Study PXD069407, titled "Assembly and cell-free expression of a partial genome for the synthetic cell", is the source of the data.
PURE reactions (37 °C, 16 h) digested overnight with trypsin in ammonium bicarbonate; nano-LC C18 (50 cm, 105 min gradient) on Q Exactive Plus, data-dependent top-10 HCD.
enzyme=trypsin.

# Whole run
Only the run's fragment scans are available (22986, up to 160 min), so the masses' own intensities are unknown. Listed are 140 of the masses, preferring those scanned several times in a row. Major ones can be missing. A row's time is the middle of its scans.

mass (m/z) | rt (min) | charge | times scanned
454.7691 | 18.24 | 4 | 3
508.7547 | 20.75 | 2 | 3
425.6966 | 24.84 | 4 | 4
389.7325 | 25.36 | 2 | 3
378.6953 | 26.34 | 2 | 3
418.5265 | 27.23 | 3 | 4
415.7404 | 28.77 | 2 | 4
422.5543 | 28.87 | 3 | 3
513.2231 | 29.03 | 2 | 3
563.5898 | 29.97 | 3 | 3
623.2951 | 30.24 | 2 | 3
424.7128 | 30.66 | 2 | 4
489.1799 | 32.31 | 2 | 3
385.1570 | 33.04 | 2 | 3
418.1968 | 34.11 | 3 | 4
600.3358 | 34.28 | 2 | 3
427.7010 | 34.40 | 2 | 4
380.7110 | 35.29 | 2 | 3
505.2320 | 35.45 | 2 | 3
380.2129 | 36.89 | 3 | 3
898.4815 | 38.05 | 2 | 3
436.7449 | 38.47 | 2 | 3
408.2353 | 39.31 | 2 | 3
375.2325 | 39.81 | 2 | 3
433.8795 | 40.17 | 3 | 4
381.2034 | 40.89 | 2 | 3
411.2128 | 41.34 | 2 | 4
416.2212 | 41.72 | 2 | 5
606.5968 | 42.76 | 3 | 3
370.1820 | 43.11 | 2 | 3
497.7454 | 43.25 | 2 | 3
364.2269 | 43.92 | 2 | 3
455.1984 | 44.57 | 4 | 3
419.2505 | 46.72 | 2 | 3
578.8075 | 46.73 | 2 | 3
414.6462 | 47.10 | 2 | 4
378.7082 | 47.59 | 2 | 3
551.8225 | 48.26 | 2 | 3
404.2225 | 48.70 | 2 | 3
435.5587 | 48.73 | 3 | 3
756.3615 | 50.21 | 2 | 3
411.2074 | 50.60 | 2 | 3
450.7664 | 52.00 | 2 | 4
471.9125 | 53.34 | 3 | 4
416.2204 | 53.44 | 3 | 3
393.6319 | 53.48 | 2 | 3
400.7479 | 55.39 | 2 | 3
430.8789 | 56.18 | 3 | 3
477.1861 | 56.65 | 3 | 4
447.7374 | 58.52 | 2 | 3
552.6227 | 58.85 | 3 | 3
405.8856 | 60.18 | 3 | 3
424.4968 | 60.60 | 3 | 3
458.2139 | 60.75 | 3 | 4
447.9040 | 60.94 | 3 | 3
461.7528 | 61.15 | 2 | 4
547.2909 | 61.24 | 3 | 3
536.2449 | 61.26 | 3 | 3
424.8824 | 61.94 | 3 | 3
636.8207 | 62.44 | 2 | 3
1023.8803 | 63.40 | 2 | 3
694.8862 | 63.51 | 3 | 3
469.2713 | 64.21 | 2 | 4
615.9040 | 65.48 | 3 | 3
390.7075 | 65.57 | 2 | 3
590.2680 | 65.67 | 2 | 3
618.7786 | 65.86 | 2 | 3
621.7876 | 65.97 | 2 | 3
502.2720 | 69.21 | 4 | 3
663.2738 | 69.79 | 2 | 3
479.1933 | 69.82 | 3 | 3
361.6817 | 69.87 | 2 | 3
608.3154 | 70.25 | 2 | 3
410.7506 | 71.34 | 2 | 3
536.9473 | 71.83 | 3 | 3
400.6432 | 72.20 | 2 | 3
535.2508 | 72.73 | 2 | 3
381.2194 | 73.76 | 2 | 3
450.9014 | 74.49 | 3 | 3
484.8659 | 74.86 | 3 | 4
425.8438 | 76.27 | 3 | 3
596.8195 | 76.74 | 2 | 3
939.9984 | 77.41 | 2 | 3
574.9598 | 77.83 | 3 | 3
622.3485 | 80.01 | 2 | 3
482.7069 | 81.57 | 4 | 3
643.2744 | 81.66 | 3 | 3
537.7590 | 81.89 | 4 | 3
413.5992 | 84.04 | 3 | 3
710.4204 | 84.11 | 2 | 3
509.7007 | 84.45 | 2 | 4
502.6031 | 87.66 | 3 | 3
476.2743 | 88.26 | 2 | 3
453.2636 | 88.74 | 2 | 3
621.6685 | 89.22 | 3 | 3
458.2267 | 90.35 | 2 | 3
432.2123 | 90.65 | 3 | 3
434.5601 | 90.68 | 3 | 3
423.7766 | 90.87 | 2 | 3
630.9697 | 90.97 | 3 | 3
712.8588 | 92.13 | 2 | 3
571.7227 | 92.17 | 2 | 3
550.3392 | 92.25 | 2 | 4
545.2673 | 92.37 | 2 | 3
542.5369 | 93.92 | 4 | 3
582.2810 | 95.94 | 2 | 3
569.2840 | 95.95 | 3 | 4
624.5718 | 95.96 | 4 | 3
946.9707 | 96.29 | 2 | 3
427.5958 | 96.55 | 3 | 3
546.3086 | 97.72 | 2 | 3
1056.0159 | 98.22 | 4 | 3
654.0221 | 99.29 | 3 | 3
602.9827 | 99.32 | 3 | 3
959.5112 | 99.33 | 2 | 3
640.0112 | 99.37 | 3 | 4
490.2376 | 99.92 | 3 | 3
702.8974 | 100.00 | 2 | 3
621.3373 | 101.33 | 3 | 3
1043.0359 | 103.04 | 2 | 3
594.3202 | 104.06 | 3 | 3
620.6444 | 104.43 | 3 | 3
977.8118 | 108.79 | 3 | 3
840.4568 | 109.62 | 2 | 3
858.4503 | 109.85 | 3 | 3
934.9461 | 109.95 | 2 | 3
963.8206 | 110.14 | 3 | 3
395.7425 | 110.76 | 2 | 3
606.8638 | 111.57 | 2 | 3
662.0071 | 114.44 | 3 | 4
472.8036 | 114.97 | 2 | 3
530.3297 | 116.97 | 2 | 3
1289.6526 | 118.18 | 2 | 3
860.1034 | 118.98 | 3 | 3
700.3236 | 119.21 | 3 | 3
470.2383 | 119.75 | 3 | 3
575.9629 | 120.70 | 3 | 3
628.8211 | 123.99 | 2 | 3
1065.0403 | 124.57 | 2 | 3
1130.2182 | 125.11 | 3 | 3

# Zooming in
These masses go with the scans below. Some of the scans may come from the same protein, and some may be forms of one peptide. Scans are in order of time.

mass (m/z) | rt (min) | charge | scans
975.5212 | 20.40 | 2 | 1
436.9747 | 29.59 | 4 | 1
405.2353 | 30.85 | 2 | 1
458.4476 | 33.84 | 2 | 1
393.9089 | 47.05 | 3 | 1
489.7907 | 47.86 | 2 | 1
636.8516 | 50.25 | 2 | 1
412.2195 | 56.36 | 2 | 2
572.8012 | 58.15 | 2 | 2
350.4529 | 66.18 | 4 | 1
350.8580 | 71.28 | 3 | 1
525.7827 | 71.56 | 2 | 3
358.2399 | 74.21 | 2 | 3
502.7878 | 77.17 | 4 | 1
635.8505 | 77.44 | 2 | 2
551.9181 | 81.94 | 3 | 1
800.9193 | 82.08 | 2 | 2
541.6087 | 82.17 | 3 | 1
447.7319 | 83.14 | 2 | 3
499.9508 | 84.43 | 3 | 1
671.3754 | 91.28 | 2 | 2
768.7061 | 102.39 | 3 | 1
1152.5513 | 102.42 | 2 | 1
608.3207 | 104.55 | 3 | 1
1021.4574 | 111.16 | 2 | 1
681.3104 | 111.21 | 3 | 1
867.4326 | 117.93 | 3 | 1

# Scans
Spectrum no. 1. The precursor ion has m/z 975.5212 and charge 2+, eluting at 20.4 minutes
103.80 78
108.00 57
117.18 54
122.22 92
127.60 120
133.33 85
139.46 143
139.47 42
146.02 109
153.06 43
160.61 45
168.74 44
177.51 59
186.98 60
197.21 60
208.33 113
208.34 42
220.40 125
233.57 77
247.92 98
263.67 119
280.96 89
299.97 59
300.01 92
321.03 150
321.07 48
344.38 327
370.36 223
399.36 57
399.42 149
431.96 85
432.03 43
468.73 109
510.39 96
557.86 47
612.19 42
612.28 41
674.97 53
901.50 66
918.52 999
Fragment matches: none made
Call: unidentified

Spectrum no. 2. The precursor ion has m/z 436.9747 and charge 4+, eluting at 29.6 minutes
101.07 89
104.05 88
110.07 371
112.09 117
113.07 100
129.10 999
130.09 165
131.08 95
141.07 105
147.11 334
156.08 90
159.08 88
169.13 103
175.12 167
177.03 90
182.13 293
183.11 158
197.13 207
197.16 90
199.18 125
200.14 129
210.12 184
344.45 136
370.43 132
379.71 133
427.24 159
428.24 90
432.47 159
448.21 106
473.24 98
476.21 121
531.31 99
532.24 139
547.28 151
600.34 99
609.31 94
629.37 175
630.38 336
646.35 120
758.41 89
Fragment matches: a1+ = 101.07, immonium M = 104.05, immonium H = 110.07, immonium R-NH3 = 112.09, y1+ = 175.12, parent-H2O++++ = 432.47, y7++ = 473.24, b9++ = 547.28, b5-NH3+ = 609.31
Call: QLNRNSSHRQAMFR [0.60]
Protein: Large ribosomal subunit protein bL17 (rplQ, P0AG46, Escherichia coli), if the peptide is right

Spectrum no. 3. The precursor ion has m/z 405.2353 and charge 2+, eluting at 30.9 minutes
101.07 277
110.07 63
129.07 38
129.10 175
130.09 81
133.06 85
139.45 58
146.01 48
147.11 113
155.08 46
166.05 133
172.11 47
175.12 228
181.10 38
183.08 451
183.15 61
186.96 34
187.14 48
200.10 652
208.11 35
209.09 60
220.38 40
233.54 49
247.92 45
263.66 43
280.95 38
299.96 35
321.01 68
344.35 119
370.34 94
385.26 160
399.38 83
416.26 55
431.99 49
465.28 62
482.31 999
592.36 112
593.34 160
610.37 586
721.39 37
Fragment matches: immonium Q = 101.07, a2+ = 172.11, y1+ = 175.12, b2-NH3+ = 183.08, b2+ = 200.10, y3+ = 385.26, y4-NH3+ = 465.28, y4+ = 482.31, y5-NH3+ = 593.34, y5+ = 610.37, y6-NH3+ = 721.39
Call: AQQPPIR [0.99]
Protein: Phenylalanine--tRNA ligase alpha subunit (pheS, P08312, Escherichia coli)

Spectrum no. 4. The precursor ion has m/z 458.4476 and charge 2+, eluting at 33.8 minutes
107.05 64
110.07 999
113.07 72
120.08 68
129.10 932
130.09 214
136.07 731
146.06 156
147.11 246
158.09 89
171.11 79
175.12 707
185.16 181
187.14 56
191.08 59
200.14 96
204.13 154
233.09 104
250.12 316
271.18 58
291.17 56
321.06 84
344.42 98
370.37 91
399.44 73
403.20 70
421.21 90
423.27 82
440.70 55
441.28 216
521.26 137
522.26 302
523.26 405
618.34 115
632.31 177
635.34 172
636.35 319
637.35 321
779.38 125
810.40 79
Fragment matches: none made
Call: no peptide assigned

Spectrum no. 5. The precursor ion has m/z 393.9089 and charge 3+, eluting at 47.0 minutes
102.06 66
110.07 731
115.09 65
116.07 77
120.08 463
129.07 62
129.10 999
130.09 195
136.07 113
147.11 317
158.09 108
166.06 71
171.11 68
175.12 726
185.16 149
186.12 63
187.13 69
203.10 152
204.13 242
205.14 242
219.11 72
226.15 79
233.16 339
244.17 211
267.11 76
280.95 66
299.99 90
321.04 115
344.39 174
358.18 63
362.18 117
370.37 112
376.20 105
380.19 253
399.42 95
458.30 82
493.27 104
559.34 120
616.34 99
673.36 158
Fragment matches: immonium E = 102.06, immonium H = 110.07, y1-H2O+ = 129.10, y1-NH3+ = 130.09, y1+ = 147.11, y2-H2O+ = 226.15, y2+ = 244.17, b2+ = 267.11, b3-H2O+ = 362.18, b3+ = 380.19, y4+ = 458.30, b4+ = 493.27, y5+ = 559.34
Call: HEIIKTTLPK [0.99]
Protein: Large ribosomal subunit protein bL17 (rplQ, P0AG46, Escherichia coli)

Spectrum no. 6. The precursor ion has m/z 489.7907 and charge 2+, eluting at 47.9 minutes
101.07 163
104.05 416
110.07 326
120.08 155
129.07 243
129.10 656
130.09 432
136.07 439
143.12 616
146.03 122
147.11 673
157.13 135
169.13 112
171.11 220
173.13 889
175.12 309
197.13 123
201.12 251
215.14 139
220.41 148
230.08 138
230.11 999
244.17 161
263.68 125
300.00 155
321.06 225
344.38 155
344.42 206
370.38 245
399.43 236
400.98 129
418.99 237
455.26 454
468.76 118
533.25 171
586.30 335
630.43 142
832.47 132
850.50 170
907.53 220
Fragment matches: a2+ = 101.07, b2+ = 129.07, y1-H2O+ = 129.10, y1-NH3+ = 130.09, immonium Y = 136.07, y1+ = 147.11, y5+ = 630.43, b8+ = 832.47, y7+ = 850.50, y8+ = 907.53
Call: AGGYTRILK [0.99]
Protein: Large ribosomal subunit protein bL17 (rplQ, P0AG46, Escherichia coli)

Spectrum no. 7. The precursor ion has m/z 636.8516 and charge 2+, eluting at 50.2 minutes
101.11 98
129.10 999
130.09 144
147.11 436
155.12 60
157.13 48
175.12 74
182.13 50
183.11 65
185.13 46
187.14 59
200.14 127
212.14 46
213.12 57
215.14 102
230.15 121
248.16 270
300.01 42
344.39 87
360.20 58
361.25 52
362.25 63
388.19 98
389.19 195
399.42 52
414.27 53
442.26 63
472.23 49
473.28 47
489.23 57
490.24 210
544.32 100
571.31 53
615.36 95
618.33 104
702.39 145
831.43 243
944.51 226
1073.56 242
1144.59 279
Fragment matches: a1+ = 101.11, y1+ = 175.12, b2-H2O+ = 182.13, b2-NH3+ = 183.11, b2+ = 200.14, y3+ = 360.20, a4+ = 414.27, b4+ = 442.26, y4+ = 473.28, y5+ = 544.32, b5+ = 571.31, y6+ = 615.36, y7+ = 702.39, y8+ = 831.43, y9+ = 944.51, y10+ = 1073.56, y11+ = 1144.59
Call: KAELESAALNAR [0.99]
Protein: Phenylalanine--tRNA ligase alpha subunit (pheS, P08312, Escherichia coli)

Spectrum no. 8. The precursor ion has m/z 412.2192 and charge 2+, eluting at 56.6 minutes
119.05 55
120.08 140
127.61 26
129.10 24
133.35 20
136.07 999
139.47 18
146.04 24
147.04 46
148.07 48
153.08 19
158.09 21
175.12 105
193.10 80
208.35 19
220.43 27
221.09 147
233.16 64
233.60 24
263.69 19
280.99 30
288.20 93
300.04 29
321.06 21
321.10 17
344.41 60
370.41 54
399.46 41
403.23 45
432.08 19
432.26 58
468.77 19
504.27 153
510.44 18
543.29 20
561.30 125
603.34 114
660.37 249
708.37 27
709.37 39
Fragment matches: immonium Y = 136.07, y1-NH3+ = 158.09, y1+ = 175.12, a2+ = 193.10, b2+ = 221.09, y2+ = 288.20, y3+ = 403.23, y4+ = 504.27, y5+ = 603.34, y6+ = 660.37
Call: YGVTDLR [0.99]
Protein: Phenylalanine--tRNA ligase alpha subunit (pheS, P08312, Escherichia coli)

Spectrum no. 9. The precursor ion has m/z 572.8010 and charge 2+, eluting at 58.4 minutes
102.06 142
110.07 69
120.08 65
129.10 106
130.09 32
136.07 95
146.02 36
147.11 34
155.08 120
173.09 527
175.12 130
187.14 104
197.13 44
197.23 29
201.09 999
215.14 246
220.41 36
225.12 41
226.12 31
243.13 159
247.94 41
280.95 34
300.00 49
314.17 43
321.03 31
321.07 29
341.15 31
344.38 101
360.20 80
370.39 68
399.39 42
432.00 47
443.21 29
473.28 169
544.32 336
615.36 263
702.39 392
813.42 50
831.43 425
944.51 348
Against scan 7, the neutral mass is about 128.10 Da lighter. The peaks in common include that scan's y1+, y3+, y4+, y5+, y6+, y7+, y8+ and y9+. Shifted by that mass: scan 7's b4+ to 314.17 (b3+ here), b5+ to 443.21 (b4+ here).
Fragment matches: immonium E = 102.06, a2+ = 173.09, y1+ = 175.12, b2+ = 201.09, EL-CO internal = 215.14, EL-H2O internal = 225.12, EL internal = 243.13, b3+ = 314.17, y3+ = 360.20, b4+ = 443.21, y4+ = 473.28, y5+ = 544.32, y6+ = 615.36, y7+ = 702.39, y8-H2O+ = 813.42, y8+ = 831.43, y9+ = 944.51
Call: AELESAALNAR [0.99]
Protein: Phenylalanine--tRNA ligase alpha subunit (pheS, P08312, Escherichia coli)

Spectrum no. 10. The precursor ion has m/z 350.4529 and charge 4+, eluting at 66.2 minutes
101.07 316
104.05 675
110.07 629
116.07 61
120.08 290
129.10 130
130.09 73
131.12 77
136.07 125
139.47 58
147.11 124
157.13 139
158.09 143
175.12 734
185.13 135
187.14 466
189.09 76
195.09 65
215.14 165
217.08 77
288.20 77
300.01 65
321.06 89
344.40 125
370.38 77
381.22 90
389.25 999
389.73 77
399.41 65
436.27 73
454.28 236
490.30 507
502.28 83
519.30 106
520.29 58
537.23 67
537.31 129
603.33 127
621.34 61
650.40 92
Fragment matches: immonium Q = 101.07, immonium M = 104.05, immonium H = 110.07, y1-NH3+ = 158.09, y1+ = 175.12, LT-CO internal = 187.14, GH internal = 195.09, LT internal = 215.14, y2+ = 288.20, b7-NH3++ = 381.22, y3+ = 389.25, b7++ = 389.73, b4+ = 436.27, y4+ = 490.30, b5-H2O+ = 519.30, b5+ = 537.31, y5-H2O+ = 603.33, y5+ = 621.34, b6+ = 650.40
Call: KGHLTLQMTTLR [0.99]
Protein: Phenylalanine--tRNA ligase alpha subunit (pheS, P08312, Escherichia coli)

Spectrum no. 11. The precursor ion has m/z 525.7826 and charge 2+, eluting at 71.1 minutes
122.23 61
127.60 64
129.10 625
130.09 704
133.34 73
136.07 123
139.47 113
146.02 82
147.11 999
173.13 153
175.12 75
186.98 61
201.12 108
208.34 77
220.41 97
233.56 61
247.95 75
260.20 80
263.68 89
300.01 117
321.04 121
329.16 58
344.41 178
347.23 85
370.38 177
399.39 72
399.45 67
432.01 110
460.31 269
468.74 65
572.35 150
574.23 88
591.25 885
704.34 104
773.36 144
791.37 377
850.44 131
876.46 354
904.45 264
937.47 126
Fragment matches: y1-H2O+ = 129.10, y1-NH3+ = 130.09, y1+ = 147.11, LS-CO internal = 173.13, LS internal = 201.12, y2+ = 260.20, b3+ = 329.16, y3+ = 347.23, y4+ = 460.31, b5-NH3+ = 574.23, b5+ = 591.25, b6+ = 704.34, b7-H2O+ = 773.36, b7+ = 791.37, y8-H2O+ = 876.46, b8+ = 904.45
Call: RGDFDLSLK [0.99]
Protein: Primer terminal protein (3, P03681, Bacillus phage phi29)

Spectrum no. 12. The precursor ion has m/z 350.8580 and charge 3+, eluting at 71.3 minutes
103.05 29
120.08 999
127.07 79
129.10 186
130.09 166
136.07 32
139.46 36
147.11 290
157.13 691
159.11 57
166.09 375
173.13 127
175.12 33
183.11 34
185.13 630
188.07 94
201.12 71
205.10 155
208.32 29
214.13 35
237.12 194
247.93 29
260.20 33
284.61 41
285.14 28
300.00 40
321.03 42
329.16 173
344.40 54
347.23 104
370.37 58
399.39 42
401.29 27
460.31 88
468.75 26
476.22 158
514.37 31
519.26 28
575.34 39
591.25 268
Same neutral mass as scan 11, at another charge and at about the same time. Recurring here: scan 11's b3+, b5+, y1+, y2+, y3+ and y4+.
Fragment matches: immonium F = 120.08, y1-H2O+ = 129.10, y1-NH3+ = 130.09, y1+ = 147.11, LS-CO internal = 173.13, LS-H2O internal = 183.11, LS internal = 201.12, b2+ = 214.13, y2+ = 260.20, b3+ = 329.16, y3+ = 347.23, y4+ = 460.31, b4+ = 476.22, y5+ = 575.34, b5+ = 591.25
Call: RGDFDLSLK [0.99]
Protein: Primer terminal protein (3, P03681, Bacillus phage phi29)

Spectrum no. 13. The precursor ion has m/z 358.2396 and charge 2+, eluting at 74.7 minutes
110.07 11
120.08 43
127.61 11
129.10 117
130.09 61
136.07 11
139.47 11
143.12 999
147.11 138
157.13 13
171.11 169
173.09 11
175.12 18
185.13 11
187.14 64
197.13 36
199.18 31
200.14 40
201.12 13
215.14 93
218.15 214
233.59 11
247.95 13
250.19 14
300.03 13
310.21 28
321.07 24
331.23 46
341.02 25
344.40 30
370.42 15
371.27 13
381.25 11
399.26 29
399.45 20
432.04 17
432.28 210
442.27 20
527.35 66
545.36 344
Fragment matches: y1-H2O+ = 129.10, y1-NH3+ = 130.09, y1+ = 147.11, a2+ = 187.14, b2-H2O+ = 197.13, b2+ = 215.14, b3-H2O+ = 310.21, y3+ = 331.23
Call: TLLGAIK [0.35]; GITILAK [0.15]
More than one peptide fits the precursor and some of the fragments.
Protein: TolC family protein (FY207_02820, A0A643CLG6, Anaplasma marginale), if the peptide is right

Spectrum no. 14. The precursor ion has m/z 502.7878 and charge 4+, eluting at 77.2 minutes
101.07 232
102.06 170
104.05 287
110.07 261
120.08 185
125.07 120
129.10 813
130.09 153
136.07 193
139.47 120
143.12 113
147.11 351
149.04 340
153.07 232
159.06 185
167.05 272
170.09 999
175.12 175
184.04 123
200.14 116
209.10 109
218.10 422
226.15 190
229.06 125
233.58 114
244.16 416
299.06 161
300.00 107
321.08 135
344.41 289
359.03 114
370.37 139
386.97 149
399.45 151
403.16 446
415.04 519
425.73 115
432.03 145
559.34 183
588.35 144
Compared with scan 5, the neutral mass is about 828.42 Da heavier. The peaks in common include that scan's y1+, y2+ and y5+.
Fragment matches: immonium E = 102.06, immonium M = 104.05, immonium H = 110.07, y1-H2O+ = 129.10, y1-NH3+ = 130.09, y1+ = 147.11, a2+ = 218.10, y2-H2O+ = 226.15, b2-NH3+ = 229.06, y2+ = 244.16, y5+ = 559.34, y16+++ = 588.35
Call: NMAGSLVRHEIIKTTLPK [0.60]
Protein: Large ribosomal subunit protein bL17 (rplQ, P0AG46, Escherichia coli), if the peptide is right

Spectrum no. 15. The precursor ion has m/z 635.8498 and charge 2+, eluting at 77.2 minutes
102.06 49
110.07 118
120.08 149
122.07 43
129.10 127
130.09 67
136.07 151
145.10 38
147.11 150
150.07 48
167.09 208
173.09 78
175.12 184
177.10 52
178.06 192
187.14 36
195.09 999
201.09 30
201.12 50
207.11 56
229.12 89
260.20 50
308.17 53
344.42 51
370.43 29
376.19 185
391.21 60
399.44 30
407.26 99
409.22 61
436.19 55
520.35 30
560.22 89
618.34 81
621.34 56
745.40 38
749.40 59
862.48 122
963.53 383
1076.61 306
Against scan 10, this peptide measures about 128.10 Da lighter. The peaks in common include scan 10's y1+ and y5+. Shifted by that mass: scan 10's b4+ to 308.17 (b3+ here), b5+ to 409.22 (b4+ here).
Fragment matches: immonium H = 110.07, a2+ = 167.09, y1+ = 175.12, b2+ = 195.09, b3+ = 308.17, b7++ = 391.21, b4+ = 409.22, y5+ = 621.34, y6+ = 749.40, y7+ = 862.48, y8+ = 963.53, y9+ = 1076.61
Call: GHLTLQMTTLR [0.99]
Protein: Phenylalanine--tRNA ligase alpha subunit (pheS, P08312, Escherichia coli)

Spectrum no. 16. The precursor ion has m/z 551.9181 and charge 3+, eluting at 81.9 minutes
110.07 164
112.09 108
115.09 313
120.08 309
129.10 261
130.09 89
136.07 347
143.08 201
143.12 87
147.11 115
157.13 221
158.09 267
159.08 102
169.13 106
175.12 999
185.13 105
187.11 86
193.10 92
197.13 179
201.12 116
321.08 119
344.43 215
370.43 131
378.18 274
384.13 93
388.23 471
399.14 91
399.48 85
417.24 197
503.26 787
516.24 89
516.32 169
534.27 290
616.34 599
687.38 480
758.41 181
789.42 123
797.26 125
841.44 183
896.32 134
Fragment matches: immonium R-NH3 = 112.09, a2+ = 115.09, b2+ = 143.08, AI-CO internal = 157.13, y1-NH3+ = 158.09, AS internal = 159.08, y1+ = 175.12, AI internal = 185.13, IS internal = 201.12, y3+ = 388.23, y4+ = 503.26, y5+ = 616.34, y6+ = 687.38, y7+ = 758.41, b8+ = 797.26, b9+ = 896.32
Call: AAISQASDVAALDNVR and an iron(III) ion in place of three protons (+52.911 Da), position not fixed by the fragments [0.90]
Protein: Phenylalanine--tRNA ligase alpha subunit (pheS, P08312, Escherichia coli)

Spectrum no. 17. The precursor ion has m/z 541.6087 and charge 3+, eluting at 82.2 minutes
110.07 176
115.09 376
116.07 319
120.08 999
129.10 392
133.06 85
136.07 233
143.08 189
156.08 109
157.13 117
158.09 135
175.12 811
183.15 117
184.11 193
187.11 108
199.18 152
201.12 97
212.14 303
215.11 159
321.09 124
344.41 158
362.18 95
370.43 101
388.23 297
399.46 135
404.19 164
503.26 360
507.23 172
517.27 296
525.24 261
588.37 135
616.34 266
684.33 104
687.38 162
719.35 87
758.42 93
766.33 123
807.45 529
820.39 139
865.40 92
Compared with scan 16, this peptide measures about 30.93 Da lighter. Shared peaks include that scan's b2+, y1+, y3+, y4+, y5+, y6+ and y7+. Moved by the same mass: that scan's b8+ to 766.33, b9+ to 865.40.
Fragment matches: a2+ = 115.09, b2+ = 143.08, y1-NH3+ = 158.09, y1+ = 175.12, y3+ = 388.23, y4+ = 503.26, y5+ = 616.34, y13++ = 684.33, y6+ = 687.38, y7+ = 758.42, b8+ = 766.33, b9+ = 865.40
Call: AAISQASDVAALDNVR, carrying a sodium ion in place of a proton (+21.982 Da) at an undetermined site [0.90]
Protein: Phenylalanine--tRNA ligase alpha subunit (pheS, P08312, Escherichia coli)

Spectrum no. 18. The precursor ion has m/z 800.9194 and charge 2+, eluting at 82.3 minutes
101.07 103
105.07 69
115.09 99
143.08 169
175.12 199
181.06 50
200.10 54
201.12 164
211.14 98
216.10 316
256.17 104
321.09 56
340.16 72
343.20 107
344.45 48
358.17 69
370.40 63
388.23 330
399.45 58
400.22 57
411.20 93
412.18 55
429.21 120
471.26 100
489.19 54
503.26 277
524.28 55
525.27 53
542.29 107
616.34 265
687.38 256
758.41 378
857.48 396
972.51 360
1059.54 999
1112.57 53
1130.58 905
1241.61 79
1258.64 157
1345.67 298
Against scan 17, the neutral mass is about 21.98 Da lighter. Shared peaks include scan 17's b2+, y1+, y3+, y4+, y5+, y6+ and y7+.
Fragment matches: immonium Q = 101.07, a2+ = 115.09, b2+ = 143.08, y1+ = 175.12, QA internal = 200.10, IS internal = 201.12, SQ internal = 216.10, b3+ = 256.17, b4+ = 343.20, y3+ = 388.23, AISQ internal = 400.22, b5+ = 471.26, y4+ = 503.26, b6-H2O+ = 524.28, b6-NH3+ = 525.27, b6+ = 542.29, y5+ = 616.34, y6+ = 687.38, y7+ = 758.41, y8+ = 857.48, y9+ = 972.51, y10+ = 1059.54, y11-H2O+ = 1112.57, y11+ = 1130.58, y12-NH3+ = 1241.61, y12+ = 1258.64, y13+ = 1345.67
Call: AAISQASDVAALDNVR [0.99]
Protein: Phenylalanine--tRNA ligase alpha subunit (pheS, P08312, Escherichia coli)

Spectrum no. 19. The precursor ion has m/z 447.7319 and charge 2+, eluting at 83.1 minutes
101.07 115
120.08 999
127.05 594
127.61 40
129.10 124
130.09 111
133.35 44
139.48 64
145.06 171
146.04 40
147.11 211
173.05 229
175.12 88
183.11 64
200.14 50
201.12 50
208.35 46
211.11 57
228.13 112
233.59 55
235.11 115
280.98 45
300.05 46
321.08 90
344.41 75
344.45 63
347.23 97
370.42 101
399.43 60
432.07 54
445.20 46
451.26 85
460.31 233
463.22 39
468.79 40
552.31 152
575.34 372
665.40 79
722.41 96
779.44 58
Relative to scan 11, the neutral mass is about 156.10 Da lighter. The peaks in common include scan 11's y1+, y3+ and y4+. Moved by the same mass: that scan's b3+ to 173.05 (b2+ here).
Fragment matches: immonium F = 120.08, y1-H2O+ = 129.10, y1-NH3+ = 130.09, a2+ = 145.06, y1+ = 147.11, b2+ = 173.05, LS-H2O internal = 183.11, LS internal = 201.12, y3+ = 347.23, y4+ = 460.31, FDLS internal = 463.22, y5+ = 575.34, y6+ = 722.41
Call: GDFDLSLK [0.99]
Protein: Primer terminal protein (3, P03681, Bacillus phage phi29)

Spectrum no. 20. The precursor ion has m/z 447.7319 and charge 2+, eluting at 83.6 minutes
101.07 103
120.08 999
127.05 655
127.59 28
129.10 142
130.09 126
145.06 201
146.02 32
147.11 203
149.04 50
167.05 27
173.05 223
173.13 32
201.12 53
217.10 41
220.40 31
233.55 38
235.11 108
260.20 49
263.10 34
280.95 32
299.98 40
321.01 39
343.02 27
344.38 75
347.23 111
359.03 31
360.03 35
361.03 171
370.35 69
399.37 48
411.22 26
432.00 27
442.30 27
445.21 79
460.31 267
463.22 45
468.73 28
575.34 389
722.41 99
The same precursor as scan 19. Shared peaks include that scan's b2+, y1+, y3+, y4+, y5+ and y6+.
Fragment matches: immonium F = 120.08, y1-H2O+ = 129.10, y1-NH3+ = 130.09, a2+ = 145.06, y1+ = 147.11, b2+ = 173.05, LS-CO internal = 173.13, LS internal = 201.12, DF-CO internal = 235.11, y2+ = 260.20, DF internal = 263.10, y3+ = 347.23, y4-H2O+ = 442.30, y4+ = 460.31, FDLS internal = 463.22, y5+ = 575.34, y6+ = 722.41
Call: GDFDLSLK [0.99]
Protein: Primer terminal protein (3, P03681, Bacillus phage phi29)

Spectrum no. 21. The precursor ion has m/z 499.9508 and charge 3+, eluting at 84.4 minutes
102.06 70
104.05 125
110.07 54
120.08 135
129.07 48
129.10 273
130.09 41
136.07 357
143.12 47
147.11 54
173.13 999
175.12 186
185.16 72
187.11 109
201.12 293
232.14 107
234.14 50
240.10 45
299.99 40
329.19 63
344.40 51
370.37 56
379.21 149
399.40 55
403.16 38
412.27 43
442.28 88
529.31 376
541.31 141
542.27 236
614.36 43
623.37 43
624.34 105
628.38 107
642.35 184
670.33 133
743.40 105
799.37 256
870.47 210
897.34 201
Fragment matches: immonium E = 102.06, y1+ = 175.12, y2+ = 232.14, y3+ = 329.19, b4+ = 412.27, y4+ = 442.28, y5+ = 529.31, b5+ = 541.31, a6+ = 614.36, b6-H2O+ = 624.34, y6+ = 628.38, b6+ = 642.35, y7+ = 743.40, b8+ = 870.47
Call: RLAAETIDVSLPGR [0.99]
Protein: Phenylalanine--tRNA ligase alpha subunit (pheS, P08312, Escherichia coli)

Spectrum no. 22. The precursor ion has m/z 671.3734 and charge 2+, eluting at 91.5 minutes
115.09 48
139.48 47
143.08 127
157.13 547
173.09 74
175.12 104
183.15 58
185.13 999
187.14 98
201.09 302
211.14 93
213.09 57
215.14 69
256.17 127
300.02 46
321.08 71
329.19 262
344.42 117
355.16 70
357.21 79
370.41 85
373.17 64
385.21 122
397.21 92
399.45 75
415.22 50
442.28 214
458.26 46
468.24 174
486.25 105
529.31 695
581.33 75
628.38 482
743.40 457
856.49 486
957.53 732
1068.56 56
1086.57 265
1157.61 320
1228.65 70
Relative to scan 21, this peptide measures about 156.10 Da lighter. Recurring here: that scan's y1+, y3+, y4+, y5+, y6+ and y7+. Shifted by that mass: that scan's b4+ to 256.17 (b3+ here), b5+ to 385.21 (b4+ here), b6+ to 486.25 (b5+ here).
Fragment matches: AA-CO internal = 115.09, AA internal = 143.08, a2+ = 157.13, AE-CO internal = 173.09, y1+ = 175.12, LP-CO internal = 183.15, b2+ = 185.13, TI-CO internal = 187.14, AE internal = 201.09, LP internal = 211.14, TI internal = 215.14, b3+ = 256.17, y3+ = 329.19, a4+ = 357.21, AAET internal = 373.17, b4+ = 385.21, AETI internal = 415.22, y4+ = 442.28, a5+ = 458.26, b5-H2O+ = 468.24, b5+ = 486.25, y5+ = 529.31, b6-H2O+ = 581.33, y6+ = 628.38, y7+ = 743.40, y8+ = 856.49, y9+ = 957.53, y10-H2O+ = 1068.56, y10+ = 1086.57, y11+ = 1157.61, y12+ = 1228.65
Call: LAAETIDVSLPGR [0.99]
Protein: Phenylalanine--tRNA ligase alpha subunit (pheS, P08312, Escherichia coli)

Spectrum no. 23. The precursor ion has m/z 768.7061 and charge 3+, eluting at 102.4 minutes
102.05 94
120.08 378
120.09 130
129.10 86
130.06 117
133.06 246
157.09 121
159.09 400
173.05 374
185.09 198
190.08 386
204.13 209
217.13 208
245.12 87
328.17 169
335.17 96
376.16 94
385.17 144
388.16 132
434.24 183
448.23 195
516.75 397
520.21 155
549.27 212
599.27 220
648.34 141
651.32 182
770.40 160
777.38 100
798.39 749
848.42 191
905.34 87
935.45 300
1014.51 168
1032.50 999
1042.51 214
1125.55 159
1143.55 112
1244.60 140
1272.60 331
Fragment matches: y3+ = 335.17, EPSA internal = 385.17, y4+ = 434.24, b7++ = 448.23, y10++ = 516.75, y5+ = 549.27, PSAEVD internal = 599.27, y6+ = 648.34, b5+ = 651.32, a6+ = 770.40, y7+ = 777.38, b6+ = 798.39, y8+ = 848.42, y9+ = 935.45, y10+ = 1032.50, b8+ = 1042.51, b9-H2O+ = 1125.55, b9+ = 1143.55, a10+ = 1244.60, b10+ = 1272.60
Call: FRPSYFPFTEPSAEVDVMGK [0.99]
Protein: Phenylalanine--tRNA ligase alpha subunit (pheS, P08312, Escherichia coli)

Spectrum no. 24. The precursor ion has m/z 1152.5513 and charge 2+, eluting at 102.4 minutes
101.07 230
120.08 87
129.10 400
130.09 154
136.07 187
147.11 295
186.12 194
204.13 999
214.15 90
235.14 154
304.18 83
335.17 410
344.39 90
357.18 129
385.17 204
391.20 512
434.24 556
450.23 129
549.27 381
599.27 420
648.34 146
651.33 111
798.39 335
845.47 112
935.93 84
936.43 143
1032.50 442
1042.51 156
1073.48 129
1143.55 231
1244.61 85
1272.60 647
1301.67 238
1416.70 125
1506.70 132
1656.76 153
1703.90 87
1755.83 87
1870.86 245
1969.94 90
Same neutral mass as scan 23, in a different charge state and at about the same time. Shared peaks include scan 23's b8+, b9+, b10+, y3+, y4+, y5+, y6+ and y10+.
Fragment matches: immonium F = 120.08, y1-H2O+ = 129.10, y1-NH3+ = 130.09, immonium Y = 136.07, y1+ = 147.11, y2-H2O+ = 186.12, y2+ = 204.13, b2+ = 304.18, y3+ = 335.17, EPSA internal = 385.17, y4+ = 434.24, y5+ = 549.27, PSAEVD internal = 599.27, y6+ = 648.34, b5+ = 651.33, b6+ = 798.39, b16++ = 935.93, b16++ 13C = 936.43, y10+ = 1032.50, b8+ = 1042.51, b9+ = 1143.55, a10+ = 1244.61, b10+ = 1272.60, y14+ = 1506.70, b14+ = 1656.76, b15+ = 1755.83, b16+ = 1870.86, b17+ = 1969.94
Call: FRPSYFPFTEPSAEVDVMGK [0.99]
Protein: Phenylalanine--tRNA ligase alpha subunit (pheS, P08312, Escherichia coli)

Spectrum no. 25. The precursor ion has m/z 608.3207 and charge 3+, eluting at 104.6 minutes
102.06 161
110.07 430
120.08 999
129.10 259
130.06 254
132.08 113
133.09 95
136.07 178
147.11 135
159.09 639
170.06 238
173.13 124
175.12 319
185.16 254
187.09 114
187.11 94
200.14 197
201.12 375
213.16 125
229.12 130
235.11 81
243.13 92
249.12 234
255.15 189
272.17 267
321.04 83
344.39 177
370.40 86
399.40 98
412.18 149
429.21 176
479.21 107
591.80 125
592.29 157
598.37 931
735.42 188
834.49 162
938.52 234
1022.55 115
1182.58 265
Fragment matches: immonium E = 102.06, immonium H = 110.07, immonium W = 159.09, y1+ = 175.12, a2+ = 272.17, b3+ = 429.21, y11++ = 591.80, y11++ 13C = 592.29, y5+ = 598.37, y6+ = 735.42, y7+ = 834.49, y9+ = 1022.55, y11+ = 1182.58
Call: WLEVLGCGMVHPNVLR [0.90]
Protein: Phenylalanine--tRNA ligase alpha subunit (pheS, P08312, Escherichia coli)

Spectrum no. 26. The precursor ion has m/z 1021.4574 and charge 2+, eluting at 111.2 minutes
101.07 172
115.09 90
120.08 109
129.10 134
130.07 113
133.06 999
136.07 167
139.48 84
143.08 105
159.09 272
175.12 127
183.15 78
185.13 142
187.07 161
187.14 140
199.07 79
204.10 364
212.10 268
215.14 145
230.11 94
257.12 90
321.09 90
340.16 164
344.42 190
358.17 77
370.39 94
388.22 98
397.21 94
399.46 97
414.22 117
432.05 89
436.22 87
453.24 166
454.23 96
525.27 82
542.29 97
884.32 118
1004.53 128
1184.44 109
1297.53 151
Fragment matches: immonium Q = 101.07, AA-CO internal = 115.09, y1+ = 133.06, immonium Y = 136.07, AA internal = 143.08, immonium W = 159.09, IA internal = 185.13, y2-NH3+ = 187.07, TI-CO internal = 187.14, y2+ = 204.10, QT-H2O internal = 212.10, TI internal = 215.14, QT internal = 230.11, y3-H2O+ = 257.12, y4+ = 388.22, b5+ = 884.32, b7+ = 1184.44, b8+ = 1297.53
Call: VC(gsh)NYVNWIQQTIAAN [0.35]
Protein: Trypsin (P00761, Sus scrofa), a common contaminant, if the peptide is right

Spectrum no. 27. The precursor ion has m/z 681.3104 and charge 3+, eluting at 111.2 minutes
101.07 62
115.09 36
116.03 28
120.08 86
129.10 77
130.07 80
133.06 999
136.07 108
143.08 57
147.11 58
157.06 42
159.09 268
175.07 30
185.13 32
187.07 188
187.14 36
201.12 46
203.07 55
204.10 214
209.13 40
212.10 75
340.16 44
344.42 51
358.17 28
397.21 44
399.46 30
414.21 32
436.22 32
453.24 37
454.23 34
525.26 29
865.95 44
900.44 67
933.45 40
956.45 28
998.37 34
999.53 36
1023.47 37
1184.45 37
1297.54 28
Fragment matches: immonium Q = 101.07, AA-CO internal = 115.09, y1-NH3+ = 116.03, y1+ = 133.06, immonium Y = 136.07, AA internal = 143.08, immonium W = 159.09, IA internal = 185.13, y2-NH3+ = 187.07, y2+ = 204.10, QQT-H2O internal = 340.16, QQT internal = 358.17, b6+ = 998.37, b7+ = 1184.45, b8+ = 1297.54
Call: VC(gsh)NYVNWIQQTIAAN [0.35]
Protein: Trypsin (P00761, Sus scrofa), a common contaminant, if the peptide is right

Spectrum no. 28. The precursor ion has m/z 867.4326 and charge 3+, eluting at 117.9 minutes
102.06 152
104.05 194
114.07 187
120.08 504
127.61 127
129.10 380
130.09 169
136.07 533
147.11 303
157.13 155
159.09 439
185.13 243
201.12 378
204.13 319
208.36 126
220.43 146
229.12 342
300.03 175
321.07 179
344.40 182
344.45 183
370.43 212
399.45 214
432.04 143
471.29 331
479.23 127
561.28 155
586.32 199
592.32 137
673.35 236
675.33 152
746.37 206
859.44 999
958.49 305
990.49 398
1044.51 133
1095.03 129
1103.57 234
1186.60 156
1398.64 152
Fragment matches: immonium E = 102.06, immonium M = 104.05, immonium F = 120.08, y1-H2O+ = 129.10, y1-NH3+ = 130.09, y1+ = 147.11, IA-CO internal = 157.13, IA internal = 185.13, a2+ = 201.12, b2+ = 229.12, y5+ = 561.28, y6+ = 675.33, y7+ = 746.37, y8+ = 859.44, y9+ = 990.49, y10+ = 1103.57, y22++ = 1186.60, b13+ = 1398.64
Call: LDIATGETVEFAEVLMIANGEEVK plus a sodium ion in place of a proton (+21.982 Da), site not determined [0.40]
Protein: Large ribosomal subunit protein bL21 (rplU, P0AG49, Escherichia coli), if the peptide is right

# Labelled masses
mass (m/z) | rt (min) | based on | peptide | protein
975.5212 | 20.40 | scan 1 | unknown | -
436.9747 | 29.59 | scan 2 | QLNRNSSHRQAMFR (uncertain) | rplQ, if the peptide is right
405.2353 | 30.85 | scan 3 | AQQPPIR | pheS
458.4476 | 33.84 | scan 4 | unknown | -
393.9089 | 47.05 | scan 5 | HEIIKTTLPK | rplQ
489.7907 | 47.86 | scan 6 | AGGYTRILK | rplQ
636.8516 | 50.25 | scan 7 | KAELESAALNAR | pheS
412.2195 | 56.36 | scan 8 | YGVTDLR | pheS
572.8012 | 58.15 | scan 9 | AELESAALNAR | pheS
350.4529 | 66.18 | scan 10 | KGHLTLQMTTLR | pheS
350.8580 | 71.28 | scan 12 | RGDFDLSLK | Primer terminal protein (P03681)
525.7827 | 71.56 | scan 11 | RGDFDLSLK | Primer terminal protein (P03681)
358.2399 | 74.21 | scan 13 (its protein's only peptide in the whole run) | TLLGAIK (only a guess) | TolC family protein (A0A643CLG6), if the peptide is right (rests on one peptide)
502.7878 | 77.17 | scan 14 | NMAGSLVRHEIIKTTLPK (uncertain) | rplQ, if the peptide is right
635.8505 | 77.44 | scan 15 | GHLTLQMTTLR | pheS
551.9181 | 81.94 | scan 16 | AAISQASDVAALDNVR, carrying an iron(III) ion in place of three protons (+52.911 Da) at an undetermined site | pheS
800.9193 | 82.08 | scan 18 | AAISQASDVAALDNVR | pheS
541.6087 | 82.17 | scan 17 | AAISQASDVAALDNVR and a sodium ion in place of a proton (+21.982 Da), position not fixed by the fragments | pheS
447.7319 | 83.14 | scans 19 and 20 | GDFDLSLK | Primer terminal protein (P03681)
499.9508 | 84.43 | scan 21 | RLAAETIDVSLPGR | pheS
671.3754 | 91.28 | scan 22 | LAAETIDVSLPGR | pheS
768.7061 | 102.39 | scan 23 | FRPSYFPFTEPSAEVDVMGK | pheS
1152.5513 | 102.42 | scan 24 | FRPSYFPFTEPSAEVDVMGK | pheS
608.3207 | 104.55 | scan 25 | WLEVLGCGMVHPNVLR | pheS
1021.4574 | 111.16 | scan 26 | VC(gsh)NYVNWIQQTIAAN (only a guess) | Trypsin (P00761) of Sus scrofa, a contaminant, if the peptide is right
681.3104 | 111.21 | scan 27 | VC(gsh)NYVNWIQQTIAAN (only a guess) | Trypsin (P00761) of Sus scrofa, a contaminant, if the peptide is right
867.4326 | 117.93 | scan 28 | LDIATGETVEFAEVLMIANGEEVK with a sodium ion in place of a proton (+21.982 Da); the site is not settled (only a guess) | rplU, if the peptide is right

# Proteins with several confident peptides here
- Scans 3, 7, 8, 9, 10, 15, 16, 17, 18, 21, 22, 23, 24 and 25: 11 peptides of Phenylalanine--tRNA ligase alpha subunit (pheS, P08312, Escherichia coli). These scans cover residues 13-28, 35-46, 75-99, 180-186, 243-262, 266-281 and 307-313 of its 327 residues.
- Scans 5 and 6: 2 peptides of Large ribosomal subunit protein bL17 (rplQ, P0AG46, Escherichia coli). These scans cover residues 31-40 and 91-99 of its 127 residues. Scans 2 and 14 may belong here too.
- Scans 11, 12, 19 and 20: 2 peptides of Primer terminal protein (3, P03681, Bacillus phage phi29). These scans cover residues 256-264 of its 266 residues.